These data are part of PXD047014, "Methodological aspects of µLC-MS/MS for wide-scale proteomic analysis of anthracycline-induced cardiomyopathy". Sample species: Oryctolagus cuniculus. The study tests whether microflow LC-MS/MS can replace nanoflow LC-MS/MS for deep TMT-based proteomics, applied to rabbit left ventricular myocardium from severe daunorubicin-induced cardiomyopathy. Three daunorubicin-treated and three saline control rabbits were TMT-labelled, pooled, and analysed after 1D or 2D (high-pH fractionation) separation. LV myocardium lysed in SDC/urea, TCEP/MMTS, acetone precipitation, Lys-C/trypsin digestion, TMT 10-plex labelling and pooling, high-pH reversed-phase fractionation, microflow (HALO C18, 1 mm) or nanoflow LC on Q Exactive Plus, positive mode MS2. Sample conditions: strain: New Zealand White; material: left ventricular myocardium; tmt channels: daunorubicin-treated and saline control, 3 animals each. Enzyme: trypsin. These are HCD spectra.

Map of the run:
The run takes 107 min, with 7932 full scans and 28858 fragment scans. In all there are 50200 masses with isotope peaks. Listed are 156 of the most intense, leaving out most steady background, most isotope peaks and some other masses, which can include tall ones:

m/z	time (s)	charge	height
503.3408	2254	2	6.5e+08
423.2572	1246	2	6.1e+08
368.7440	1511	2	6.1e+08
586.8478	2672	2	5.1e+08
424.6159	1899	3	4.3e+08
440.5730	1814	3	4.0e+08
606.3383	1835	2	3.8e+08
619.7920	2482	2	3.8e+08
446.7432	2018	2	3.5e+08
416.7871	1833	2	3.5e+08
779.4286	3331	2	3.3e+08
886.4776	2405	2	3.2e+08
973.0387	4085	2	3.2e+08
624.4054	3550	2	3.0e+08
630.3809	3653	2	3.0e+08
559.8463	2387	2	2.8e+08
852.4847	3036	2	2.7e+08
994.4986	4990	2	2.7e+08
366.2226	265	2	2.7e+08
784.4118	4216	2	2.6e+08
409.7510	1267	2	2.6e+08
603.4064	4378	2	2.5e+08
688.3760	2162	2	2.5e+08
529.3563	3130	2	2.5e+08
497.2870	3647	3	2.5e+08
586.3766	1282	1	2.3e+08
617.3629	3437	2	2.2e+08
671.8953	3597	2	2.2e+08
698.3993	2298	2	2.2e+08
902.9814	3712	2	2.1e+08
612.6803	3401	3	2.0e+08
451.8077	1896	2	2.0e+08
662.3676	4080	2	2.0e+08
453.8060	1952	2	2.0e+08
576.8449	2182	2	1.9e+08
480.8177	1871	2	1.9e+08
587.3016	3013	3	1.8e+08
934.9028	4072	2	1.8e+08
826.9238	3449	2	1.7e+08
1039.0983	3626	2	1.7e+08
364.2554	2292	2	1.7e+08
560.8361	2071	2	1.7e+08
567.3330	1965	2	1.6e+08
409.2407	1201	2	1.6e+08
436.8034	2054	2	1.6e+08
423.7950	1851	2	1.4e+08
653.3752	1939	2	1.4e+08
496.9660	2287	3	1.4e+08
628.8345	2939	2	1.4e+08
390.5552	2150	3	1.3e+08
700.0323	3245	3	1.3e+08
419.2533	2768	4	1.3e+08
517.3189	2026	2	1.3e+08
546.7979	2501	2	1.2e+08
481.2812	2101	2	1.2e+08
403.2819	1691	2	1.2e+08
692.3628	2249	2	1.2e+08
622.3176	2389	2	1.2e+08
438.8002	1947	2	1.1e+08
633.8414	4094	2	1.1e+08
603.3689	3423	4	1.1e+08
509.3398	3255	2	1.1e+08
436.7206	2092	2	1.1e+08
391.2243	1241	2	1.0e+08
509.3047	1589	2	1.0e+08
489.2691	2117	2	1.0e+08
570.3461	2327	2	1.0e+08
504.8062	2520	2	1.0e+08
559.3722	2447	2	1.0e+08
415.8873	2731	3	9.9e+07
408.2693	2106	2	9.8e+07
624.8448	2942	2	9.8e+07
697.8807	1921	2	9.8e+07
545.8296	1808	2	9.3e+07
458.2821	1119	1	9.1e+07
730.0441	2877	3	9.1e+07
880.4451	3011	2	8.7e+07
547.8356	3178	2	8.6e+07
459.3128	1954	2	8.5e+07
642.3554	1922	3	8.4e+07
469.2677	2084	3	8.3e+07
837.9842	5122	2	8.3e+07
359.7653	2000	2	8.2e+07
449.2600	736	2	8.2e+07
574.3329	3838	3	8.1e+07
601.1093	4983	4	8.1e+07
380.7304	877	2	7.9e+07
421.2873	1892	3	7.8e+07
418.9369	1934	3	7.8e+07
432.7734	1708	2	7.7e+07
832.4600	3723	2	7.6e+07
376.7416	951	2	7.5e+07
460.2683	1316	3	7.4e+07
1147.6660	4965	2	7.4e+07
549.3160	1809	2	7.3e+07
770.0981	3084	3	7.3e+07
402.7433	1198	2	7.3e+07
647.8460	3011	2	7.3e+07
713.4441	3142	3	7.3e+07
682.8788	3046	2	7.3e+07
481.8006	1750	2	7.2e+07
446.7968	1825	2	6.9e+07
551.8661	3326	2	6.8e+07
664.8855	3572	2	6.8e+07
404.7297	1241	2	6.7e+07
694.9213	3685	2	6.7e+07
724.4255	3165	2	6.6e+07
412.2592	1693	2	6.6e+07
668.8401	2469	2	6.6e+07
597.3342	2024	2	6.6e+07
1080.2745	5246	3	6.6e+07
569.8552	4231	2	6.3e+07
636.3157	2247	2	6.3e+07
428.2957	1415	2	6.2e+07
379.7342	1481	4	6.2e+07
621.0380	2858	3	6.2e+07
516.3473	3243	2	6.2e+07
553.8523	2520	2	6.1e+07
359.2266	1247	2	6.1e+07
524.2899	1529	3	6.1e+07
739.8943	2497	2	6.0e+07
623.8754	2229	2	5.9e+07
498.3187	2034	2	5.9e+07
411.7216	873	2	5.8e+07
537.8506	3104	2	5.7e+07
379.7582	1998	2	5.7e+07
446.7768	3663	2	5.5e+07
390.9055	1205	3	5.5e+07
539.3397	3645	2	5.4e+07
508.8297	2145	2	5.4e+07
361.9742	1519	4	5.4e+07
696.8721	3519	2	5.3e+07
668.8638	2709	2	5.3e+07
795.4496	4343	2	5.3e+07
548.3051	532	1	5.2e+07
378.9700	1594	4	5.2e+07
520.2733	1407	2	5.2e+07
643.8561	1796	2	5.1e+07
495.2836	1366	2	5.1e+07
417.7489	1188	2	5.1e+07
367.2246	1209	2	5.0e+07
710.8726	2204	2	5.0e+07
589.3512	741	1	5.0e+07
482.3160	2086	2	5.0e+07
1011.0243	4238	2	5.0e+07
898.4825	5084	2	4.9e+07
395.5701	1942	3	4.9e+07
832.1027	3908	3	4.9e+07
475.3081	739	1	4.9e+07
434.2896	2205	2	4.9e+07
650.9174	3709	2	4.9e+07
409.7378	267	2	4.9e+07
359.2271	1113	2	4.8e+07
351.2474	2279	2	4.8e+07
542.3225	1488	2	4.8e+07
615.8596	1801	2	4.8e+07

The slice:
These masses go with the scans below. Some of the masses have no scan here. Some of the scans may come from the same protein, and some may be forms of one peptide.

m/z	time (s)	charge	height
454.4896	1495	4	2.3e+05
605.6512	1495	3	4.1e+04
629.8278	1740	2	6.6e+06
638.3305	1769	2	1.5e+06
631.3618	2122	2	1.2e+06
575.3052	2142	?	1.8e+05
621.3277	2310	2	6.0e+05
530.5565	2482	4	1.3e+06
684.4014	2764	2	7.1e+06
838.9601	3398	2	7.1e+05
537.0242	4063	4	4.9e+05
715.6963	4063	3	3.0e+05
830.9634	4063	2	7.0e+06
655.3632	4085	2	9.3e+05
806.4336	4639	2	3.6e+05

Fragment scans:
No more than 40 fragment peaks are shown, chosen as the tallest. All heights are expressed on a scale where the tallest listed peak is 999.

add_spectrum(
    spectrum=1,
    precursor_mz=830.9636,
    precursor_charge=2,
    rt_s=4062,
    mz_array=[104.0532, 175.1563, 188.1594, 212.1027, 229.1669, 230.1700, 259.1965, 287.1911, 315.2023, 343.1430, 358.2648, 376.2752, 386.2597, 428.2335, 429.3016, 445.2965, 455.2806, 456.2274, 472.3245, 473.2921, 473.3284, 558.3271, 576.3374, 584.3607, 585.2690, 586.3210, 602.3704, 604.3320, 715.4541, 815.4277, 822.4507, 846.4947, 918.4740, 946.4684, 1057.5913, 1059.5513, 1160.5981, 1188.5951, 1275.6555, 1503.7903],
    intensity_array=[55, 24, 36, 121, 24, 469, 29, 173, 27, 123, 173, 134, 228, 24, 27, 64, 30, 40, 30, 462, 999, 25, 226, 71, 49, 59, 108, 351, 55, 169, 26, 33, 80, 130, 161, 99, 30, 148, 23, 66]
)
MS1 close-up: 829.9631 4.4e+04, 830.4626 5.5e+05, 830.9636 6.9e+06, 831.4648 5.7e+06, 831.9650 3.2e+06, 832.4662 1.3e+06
Assignments: imm. M = 104.0532, int(PN) = 212.1027, tag ion = 230.1700, a1 = 259.1965, b1 = 287.1911, int(MPN) = 343.1430, a2 = 358.2648, y1 = 376.2752, b2 = 386.2597, a3 = 445.2965, b3-18 = 455.2806, int(PNML) = 456.2274, b3 = 473.2921, y2 = 473.3284, a4 = 576.3374, y3-18 = 584.3607, int(PNMLE) = 585.2690, b4-18 = 586.3210, y3 = 602.3704, b4 = 604.3320, y4 = 715.4541, b6 = 815.4277, precursor-17(2+) = 822.4507, y5 = 846.4947, a7 = 918.4740, b7 = 946.4684, y7 = 1057.5913, b8 = 1059.5513, a9 = 1160.5981, b9 = 1188.5951, y9 = 1275.6555
Putative peptide: (tmt)-GVSMPNMLEPK(tmt)
Match probability: 99%
Source protein: Actin binding LIM protein 1 (ABLIM1, G1U0Q0)

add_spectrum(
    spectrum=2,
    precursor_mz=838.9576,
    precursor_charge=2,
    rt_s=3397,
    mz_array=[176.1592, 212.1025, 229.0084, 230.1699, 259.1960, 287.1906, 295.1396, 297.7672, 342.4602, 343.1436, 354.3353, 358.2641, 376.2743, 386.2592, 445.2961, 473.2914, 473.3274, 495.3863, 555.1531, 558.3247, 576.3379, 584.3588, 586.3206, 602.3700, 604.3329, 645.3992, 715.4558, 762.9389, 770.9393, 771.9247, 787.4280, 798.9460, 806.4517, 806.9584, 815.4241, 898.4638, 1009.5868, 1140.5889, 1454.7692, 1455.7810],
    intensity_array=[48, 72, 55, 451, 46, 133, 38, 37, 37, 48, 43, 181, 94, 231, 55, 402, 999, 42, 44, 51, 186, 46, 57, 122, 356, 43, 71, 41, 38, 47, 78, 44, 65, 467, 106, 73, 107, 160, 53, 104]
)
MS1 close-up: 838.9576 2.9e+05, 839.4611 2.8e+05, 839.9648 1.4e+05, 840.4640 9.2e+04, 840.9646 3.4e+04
Compared with scan 1, the neutral mass is about 15.99 Da heavier. Recurring here: that scan's b2, b3, b4, b6, y1, y2, y3 and y4.
Assignments: int(PN) = 212.1025, tag ion = 230.1699, a1 = 259.1960, b1 = 287.1906, int(MPN) = 343.1436, a2 = 358.2641, y1 = 376.2743, b2 = 386.2592, a3 = 445.2961, b3 = 473.2914, y2 = 473.3274, a4 = 576.3379, y3-18 = 584.3588, b4-18 = 586.3206, y3 = 602.3700, b4 = 604.3329, y4 = 715.4558, a6 = 787.4280, precursor-64(2+) = 806.9584, b6 = 815.4241, b7-64 = 898.4638, y7-64 = 1009.5868, b9-64 = 1140.5889
Putative peptide: (tmt)-GVSMPNM(ox)LEPK(tmt)
Match probability: 99%
Source protein: Actin binding LIM protein 1 (ABLIM1, G1U0Q0)

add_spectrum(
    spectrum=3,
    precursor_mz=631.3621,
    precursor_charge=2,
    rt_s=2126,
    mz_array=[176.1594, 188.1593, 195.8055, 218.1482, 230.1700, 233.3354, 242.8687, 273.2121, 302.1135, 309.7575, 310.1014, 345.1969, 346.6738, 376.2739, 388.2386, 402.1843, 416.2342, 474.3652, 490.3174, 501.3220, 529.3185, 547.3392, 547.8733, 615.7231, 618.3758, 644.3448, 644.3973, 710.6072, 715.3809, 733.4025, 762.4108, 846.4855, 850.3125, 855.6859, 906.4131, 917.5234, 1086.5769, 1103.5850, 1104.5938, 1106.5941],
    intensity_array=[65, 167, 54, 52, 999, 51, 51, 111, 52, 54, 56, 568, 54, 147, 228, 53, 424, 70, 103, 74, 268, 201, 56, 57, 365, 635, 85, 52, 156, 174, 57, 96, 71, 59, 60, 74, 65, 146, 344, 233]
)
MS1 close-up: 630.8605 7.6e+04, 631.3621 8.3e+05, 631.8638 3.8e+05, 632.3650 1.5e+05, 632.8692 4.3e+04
Assignments: tag ion = 230.1700, b1 = 345.1969, y1 = 376.2739, a2 = 388.2386, b2 = 416.2342, y2 = 490.3174, a3 = 501.3220, b3 = 529.3185, y3 = 547.3392, y4 = 618.3758, b4 = 644.3448, b5 = 715.3809, y5 = 733.4025, y6 = 846.4855, y7 = 917.5234
Putative peptide: (tmt)-DAIDAGNK(tmt)
Match probability: 99%
Source protein: Protein FAM136A (G1TDN1)

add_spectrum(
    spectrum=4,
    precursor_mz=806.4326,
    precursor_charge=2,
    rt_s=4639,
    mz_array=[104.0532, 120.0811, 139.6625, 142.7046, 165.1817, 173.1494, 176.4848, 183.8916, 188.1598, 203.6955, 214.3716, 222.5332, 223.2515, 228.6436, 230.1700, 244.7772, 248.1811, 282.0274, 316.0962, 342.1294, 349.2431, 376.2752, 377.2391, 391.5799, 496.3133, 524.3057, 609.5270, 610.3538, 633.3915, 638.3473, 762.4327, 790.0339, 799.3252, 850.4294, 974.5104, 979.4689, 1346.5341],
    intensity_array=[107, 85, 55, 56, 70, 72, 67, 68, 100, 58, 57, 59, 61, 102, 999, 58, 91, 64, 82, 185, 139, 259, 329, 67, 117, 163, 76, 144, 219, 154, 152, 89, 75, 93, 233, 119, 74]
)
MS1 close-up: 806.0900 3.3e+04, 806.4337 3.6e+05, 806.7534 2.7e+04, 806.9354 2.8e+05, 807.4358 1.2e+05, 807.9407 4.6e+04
Assignments: imm. F = 120.0811, tag ion = 230.1700, int(PDE) = 342.1294, a1 = 349.2431, y1 = 376.2752, b1 = 377.2391, a2 = 496.3133, b2 = 524.3057, a3 = 610.3538, y3 = 633.3915, b3 = 638.3473, y4 = 762.4327, b5 = 850.4294, y6 = 974.5104, b6 = 979.4689
Putative peptide: (tmt)-FFNPDEWAK(tmt)
Match probability: 99%
Source protein: alpha-L-fucosidase (FUCA1, A0A5F9C906)

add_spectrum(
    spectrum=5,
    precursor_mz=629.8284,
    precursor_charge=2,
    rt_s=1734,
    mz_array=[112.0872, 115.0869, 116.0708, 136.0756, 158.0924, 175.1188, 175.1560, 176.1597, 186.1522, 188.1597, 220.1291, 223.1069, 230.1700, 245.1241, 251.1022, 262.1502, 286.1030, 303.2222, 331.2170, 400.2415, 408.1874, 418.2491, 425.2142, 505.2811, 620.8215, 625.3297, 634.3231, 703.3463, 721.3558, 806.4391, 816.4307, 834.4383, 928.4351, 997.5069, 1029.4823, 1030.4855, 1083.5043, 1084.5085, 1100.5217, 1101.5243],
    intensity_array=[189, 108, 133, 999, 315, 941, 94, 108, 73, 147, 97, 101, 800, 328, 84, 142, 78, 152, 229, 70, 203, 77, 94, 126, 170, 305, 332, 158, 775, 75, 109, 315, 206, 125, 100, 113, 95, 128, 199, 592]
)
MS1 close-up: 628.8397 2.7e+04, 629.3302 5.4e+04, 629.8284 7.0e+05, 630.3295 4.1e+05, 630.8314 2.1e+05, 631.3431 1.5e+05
Assignments: imm. R-17 = 112.0872, imm. Y = 136.0756, y1-17 = 158.0924, y1 = 175.1188, int(YS-28) = 223.1069, tag ion = 230.1700, y2-17 = 245.1241, int(YS) = 251.1022, y2 = 262.1502, a1 = 303.2222, b1 = 331.2170, b2-18 = 400.2415, y3-17 = 408.1874, b2 = 418.2491, y3 = 425.2142, b3 = 505.2811, precursor-18(2+) = 620.8215, y5 = 625.3297, b4 = 634.3231, b5-18 = 703.3463, b5 = 721.3558, a6 = 806.4391, b6-18 = 816.4307, b6 = 834.4383, y8 = 928.4351, b7 = 997.5069
Putative peptide: (tmt)-TSSESIYSR
Match probability: 99%
Source protein: Actin binding LIM protein 1 (ABLIM1, G1U0Q0)

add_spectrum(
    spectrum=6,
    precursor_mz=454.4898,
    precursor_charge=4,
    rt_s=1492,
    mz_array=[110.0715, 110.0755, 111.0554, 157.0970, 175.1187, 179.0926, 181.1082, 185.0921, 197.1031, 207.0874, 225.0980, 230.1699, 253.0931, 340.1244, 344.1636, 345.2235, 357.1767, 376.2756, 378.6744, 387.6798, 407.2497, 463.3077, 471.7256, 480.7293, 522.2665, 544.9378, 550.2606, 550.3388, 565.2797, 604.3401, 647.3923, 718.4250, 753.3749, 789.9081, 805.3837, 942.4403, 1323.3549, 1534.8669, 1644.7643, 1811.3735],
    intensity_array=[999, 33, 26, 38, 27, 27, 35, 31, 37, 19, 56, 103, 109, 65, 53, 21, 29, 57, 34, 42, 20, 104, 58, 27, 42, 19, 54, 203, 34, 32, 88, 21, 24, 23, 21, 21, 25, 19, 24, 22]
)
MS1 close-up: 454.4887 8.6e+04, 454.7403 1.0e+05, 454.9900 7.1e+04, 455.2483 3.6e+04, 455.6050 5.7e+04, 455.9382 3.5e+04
Assignments: imm. H = 110.0715, int(SP-28) = 157.0970, int(SP) = 185.0921, a2 = 225.0980, tag ion = 230.1699, b2 = 253.0931, b3 = 340.1244, b6(2+) = 344.1636, y1 = 376.2756, b7-18(2+) = 378.6744, b7(2+) = 387.6798, y2 = 463.3077, b9-18(2+) = 471.7256, b9(2+) = 480.7293, a5 = 522.2665, b5 = 550.2606, y3 = 550.3388, y4 = 647.3923, y5 = 718.4250, b9-18 = 942.4403
Putative peptide: HDSPIHSVSHAPSSK(tmt)
Match probability: 99%
Source protein: Actin binding LIM protein 1 (ABLIM1, G1U0Q0)

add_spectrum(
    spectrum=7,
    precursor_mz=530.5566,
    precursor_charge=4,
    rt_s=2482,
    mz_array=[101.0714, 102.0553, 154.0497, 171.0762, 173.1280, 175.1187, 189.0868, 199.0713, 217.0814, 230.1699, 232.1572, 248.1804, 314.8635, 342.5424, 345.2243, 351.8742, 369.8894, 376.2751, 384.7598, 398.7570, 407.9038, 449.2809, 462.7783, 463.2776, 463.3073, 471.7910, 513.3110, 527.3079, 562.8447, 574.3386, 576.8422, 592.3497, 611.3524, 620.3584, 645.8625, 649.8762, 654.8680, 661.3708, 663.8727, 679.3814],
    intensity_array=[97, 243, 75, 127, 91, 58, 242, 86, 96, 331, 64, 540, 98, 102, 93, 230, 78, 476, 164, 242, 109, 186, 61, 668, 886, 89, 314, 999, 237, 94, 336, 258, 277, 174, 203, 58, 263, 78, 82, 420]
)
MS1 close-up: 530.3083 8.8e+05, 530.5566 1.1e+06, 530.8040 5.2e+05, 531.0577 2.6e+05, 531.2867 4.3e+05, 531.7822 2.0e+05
Assignments: no ion series assigned
Putative peptide: unknown

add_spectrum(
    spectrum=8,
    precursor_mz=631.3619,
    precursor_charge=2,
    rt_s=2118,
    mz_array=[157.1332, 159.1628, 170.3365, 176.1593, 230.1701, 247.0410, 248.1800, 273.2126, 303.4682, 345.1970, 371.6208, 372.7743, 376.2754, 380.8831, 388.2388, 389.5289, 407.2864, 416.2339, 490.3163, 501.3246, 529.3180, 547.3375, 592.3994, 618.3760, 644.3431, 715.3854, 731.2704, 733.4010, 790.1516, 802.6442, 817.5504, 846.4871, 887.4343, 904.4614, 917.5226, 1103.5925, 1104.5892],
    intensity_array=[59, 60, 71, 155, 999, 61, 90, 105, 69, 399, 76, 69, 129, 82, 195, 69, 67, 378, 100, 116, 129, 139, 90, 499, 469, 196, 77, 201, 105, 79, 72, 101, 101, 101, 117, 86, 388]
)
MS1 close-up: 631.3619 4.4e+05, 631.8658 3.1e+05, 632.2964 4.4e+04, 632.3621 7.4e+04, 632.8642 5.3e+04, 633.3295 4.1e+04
Same precursor as scan 3 and at about the same time. Recurring here: that scan's b5, y1, y2, y3, y4, y5, y6 and y7.
Assignments: tag ion = 230.1701, b1 = 345.1970, y1 = 376.2754, a2 = 388.2388, b2 = 416.2339, y2 = 490.3163, a3 = 501.3246, b3 = 529.3180, y3 = 547.3375, y4 = 618.3760, b4 = 644.3431, b5 = 715.3854, y5 = 733.4010, y6 = 846.4871, y7 = 917.5226
Putative peptide: (tmt)-DAIDAGNK(tmt)
Match probability: 99%
Source protein: Protein FAM136A (G1TDN1)

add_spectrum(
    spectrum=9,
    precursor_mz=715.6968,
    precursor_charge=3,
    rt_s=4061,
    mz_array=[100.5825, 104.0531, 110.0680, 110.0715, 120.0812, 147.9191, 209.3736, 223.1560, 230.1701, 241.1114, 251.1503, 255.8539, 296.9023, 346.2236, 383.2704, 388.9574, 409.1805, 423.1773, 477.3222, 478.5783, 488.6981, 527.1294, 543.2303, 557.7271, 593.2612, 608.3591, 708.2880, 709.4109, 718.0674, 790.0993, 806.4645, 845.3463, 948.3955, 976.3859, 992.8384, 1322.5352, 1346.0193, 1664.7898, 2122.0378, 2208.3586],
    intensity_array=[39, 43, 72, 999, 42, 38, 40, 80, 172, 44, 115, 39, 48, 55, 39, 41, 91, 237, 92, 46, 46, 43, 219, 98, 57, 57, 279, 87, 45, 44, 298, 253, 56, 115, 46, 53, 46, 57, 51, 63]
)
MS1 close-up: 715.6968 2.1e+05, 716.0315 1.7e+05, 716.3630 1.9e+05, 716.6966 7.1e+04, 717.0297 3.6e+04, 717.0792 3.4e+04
Assignments: imm. M = 104.0531, imm. H = 110.0715, int(HL-28) = 223.1560, tag ion = 230.1701, int(HL) = 251.1503, b5(2+) = 423.1773, y2 = 477.3222, b6(2+) = 488.6981, b3 = 593.2612, y3 = 608.3591, b4 = 708.2880, y4 = 709.4109, y5 = 806.4645, b5 = 845.3463, a6 = 948.3955, b6 = 976.3859
Putative peptide: (tmt)-C(mmts)VDDHMHLIPTMTK(tmt)
Match probability: 99%
Source protein: Protein FAM136A (G1TDN1)

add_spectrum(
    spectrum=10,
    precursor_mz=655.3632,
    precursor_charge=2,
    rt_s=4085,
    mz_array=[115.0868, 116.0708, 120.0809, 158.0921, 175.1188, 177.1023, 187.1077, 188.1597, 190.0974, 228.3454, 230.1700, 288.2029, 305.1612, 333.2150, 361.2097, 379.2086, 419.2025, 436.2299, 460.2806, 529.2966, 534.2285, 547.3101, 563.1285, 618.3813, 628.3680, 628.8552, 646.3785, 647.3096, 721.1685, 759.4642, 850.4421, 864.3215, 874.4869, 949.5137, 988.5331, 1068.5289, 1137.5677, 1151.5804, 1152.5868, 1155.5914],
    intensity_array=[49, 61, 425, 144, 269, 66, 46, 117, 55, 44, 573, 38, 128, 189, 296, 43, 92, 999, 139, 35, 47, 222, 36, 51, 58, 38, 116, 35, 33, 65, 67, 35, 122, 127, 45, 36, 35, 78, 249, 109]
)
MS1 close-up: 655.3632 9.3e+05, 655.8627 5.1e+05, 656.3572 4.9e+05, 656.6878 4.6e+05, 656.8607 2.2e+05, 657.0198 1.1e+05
Assignments: imm. F = 120.0809, y1-17 = 158.0921, y1 = 175.1188, int(VS) = 187.1077, tag ion = 230.1700, y2-17 = 305.1612, a1 = 333.2150, b1 = 361.2097, y3 = 379.2086, y4-17 = 419.2025, y4 = 436.2299, b2 = 460.2806, b3-18 = 529.2966, y5-17 = 534.2285, b3 = 547.3101, a4 = 618.3813, b4-18 = 628.3680, b4 = 646.3785, y6-17 = 647.3096, b5 = 759.4642, y8 = 850.4421, b6 = 874.4869, y9 = 949.5137, b8 = 988.5331
Putative peptide: (tmt)-MVSVLN(deam)GGFR
Match probability: 99%
Source protein: Sulfurtransferase (TST, G1TIC9)

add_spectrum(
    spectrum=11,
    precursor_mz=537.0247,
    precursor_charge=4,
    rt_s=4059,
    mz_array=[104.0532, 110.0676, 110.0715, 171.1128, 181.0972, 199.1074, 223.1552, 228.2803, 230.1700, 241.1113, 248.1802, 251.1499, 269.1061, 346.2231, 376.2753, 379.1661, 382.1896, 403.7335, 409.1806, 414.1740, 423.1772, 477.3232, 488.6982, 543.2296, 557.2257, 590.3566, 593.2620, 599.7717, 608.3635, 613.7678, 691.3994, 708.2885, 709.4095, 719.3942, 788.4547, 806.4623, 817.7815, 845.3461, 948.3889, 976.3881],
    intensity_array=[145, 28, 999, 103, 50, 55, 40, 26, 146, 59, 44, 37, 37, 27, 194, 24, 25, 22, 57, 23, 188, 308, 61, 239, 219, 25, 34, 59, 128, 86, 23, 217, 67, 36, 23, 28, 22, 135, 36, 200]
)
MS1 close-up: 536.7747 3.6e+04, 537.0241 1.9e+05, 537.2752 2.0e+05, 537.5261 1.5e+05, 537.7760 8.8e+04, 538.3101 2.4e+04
Same neutral mass as scan 9, at another charge and at about the same time. Recurring here: scan 9's b5, b5(2+), b6, b6(2+), y2, y3, y4 and y5.
Assignments: imm. M = 104.0532, imm. H = 110.0715, int(PT-28) = 171.1128, int(PT-18) = 181.0972, int(PT) = 199.1074, int(HL-28) = 223.1552, tag ion = 230.1700, int(HM-28) = 241.1113, int(HL) = 251.1499, int(HM) = 269.1061, y1 = 376.2753, b1 = 379.1661, int(MHL) = 382.1896, y5(2+) = 403.7335, b5-18(2+) = 414.1740, b5(2+) = 423.1772, y2 = 477.3232, b6(2+) = 488.6982, b7(2+) = 557.2257, y3-18 = 590.3566, b3 = 593.2620, y3 = 608.3635, b8(2+) = 613.7678, y4-18 = 691.3994, b4 = 708.2885, y4 = 709.4095, y10(2+) = 719.3942, y5-18 = 788.4547, y5 = 806.4623, b5 = 845.3461, a6 = 948.3889, b6 = 976.3881
Putative peptide: (tmt)-C(mmts)VDDHMHLIPTMTK(tmt)
Match probability: 99%
Source protein: Protein FAM136A (G1TDN1)

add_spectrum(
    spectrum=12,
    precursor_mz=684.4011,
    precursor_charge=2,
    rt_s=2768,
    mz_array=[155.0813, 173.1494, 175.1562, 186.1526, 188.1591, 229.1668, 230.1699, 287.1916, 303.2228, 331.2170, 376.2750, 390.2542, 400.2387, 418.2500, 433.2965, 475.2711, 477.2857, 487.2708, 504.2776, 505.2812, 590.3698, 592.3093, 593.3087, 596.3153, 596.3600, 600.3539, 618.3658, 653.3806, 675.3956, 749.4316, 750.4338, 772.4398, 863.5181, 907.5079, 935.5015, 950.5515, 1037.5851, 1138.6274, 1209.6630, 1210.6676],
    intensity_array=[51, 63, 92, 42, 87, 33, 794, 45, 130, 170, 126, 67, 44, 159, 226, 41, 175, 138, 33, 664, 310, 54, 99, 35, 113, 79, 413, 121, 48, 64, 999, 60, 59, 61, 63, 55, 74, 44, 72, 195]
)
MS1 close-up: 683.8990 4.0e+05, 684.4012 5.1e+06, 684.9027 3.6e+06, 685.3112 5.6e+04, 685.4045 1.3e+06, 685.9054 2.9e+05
Assignments: int(PG) = 155.0813, tag ion = 230.1699, a1 = 303.2228, b1 = 331.2170, y1 = 376.2750, a2 = 390.2542, b2-18 = 400.2387, b2 = 418.2500, y2 = 433.2965, a3 = 477.2857, b3-18 = 487.2708, b3 = 505.2812, a4 = 590.3698, y3 = 596.3600, b4-18 = 600.3539, b4 = 618.3658, y4 = 653.3806, precursor-18(2+) = 675.3956, y5 = 750.4338, b6 = 772.4398, y6 = 863.5181, a7 = 907.5079, b7 = 935.5015, y7 = 950.5515, y8 = 1037.5851
Putative peptide: (tmt)-TSSLPGYGK(tmt)
Match probability: 99%
Source protein: Actin binding LIM protein 1 (ABLIM1, G1U0Q0)

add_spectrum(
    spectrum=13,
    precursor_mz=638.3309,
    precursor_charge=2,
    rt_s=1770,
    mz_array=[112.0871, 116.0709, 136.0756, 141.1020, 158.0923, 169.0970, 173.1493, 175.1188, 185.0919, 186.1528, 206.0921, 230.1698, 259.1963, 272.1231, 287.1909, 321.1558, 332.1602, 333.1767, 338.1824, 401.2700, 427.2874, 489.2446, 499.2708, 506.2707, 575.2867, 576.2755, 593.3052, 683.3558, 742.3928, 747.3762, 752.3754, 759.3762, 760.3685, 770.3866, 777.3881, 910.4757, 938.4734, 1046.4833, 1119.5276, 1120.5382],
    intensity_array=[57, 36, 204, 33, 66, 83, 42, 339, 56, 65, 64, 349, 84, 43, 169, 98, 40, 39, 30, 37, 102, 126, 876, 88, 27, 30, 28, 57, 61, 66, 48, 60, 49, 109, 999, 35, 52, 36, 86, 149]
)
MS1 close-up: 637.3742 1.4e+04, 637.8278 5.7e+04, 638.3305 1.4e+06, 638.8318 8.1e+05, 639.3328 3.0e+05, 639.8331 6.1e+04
Assignments: imm. R-17 = 112.0871, imm. Y = 136.0756, int(PA-28) = 141.1020, y1-17 = 158.0923, int(PA) = 169.0970, y1 = 175.1188, int(PS) = 185.0919, tag ion = 230.1698, a1 = 259.1963, int(PSS) = 272.1231, b1 = 287.1909, y2-17 = 321.1558, y6-17(2+) = 332.1602, y2 = 338.1824, y4-17 = 489.2446, b3 = 499.2708, y4 = 506.2707, y5-17 = 576.2755, y5 = 593.3052, b5 = 683.3558, a6 = 742.3928, b6-18 = 752.3754, y7-18 = 759.3762, y7-17 = 760.3685, b6 = 770.3866, y7 = 777.3881, a8 = 910.4757, b8 = 938.4734
Putative peptide: (tmt)-GPDPSSPAYR
Match probability: 99%
Source protein: Thrombospondin-1 (THBS1, G1SKF1)

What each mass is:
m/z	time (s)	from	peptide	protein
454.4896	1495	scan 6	HDSPIHSVSHAPSSK(tmt)	ABLIM1
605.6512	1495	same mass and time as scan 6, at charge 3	HDSPIHSVSHAPSSK(tmt)	ABLIM1
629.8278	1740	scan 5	(tmt)-TSSESIYSR	ABLIM1
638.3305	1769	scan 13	(tmt)-GPDPSSPAYR	THBS1
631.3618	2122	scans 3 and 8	(tmt)-DAIDAGNK(tmt)	Protein FAM136A (G1TDN1)
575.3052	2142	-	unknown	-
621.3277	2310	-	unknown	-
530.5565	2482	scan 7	unknown	-
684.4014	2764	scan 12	(tmt)-TSSLPGYGK(tmt)	ABLIM1
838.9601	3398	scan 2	(tmt)-GVSMPNM(ox)LEPK(tmt)	ABLIM1
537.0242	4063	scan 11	(tmt)-C(mmts)VDDHMHLIPTMTK(tmt)	Protein FAM136A (G1TDN1)
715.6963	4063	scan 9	(tmt)-C(mmts)VDDHMHLIPTMTK(tmt)	Protein FAM136A (G1TDN1)
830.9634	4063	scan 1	(tmt)-GVSMPNMLEPK(tmt)	ABLIM1
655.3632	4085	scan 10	(tmt)-MVSVLN(deam)GGFR	TST
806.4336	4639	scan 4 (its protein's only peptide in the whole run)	(tmt)-FFNPDEWAK(tmt)	FUCA1 (rests on one peptide)

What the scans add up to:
- Scans 1, 2, 5, 6 and 12: 4 peptides of Actin binding LIM protein 1 (ABLIM1, G1U0Q0). These scans cover residues 367-375, 691-714 and 757-767 of its 831 residues.
- Scans 3, 8, 9 and 11: 2 peptides of Protein FAM136A (G1TDN1). These scans cover residues 99-106 and 121-134 of its 145 residues.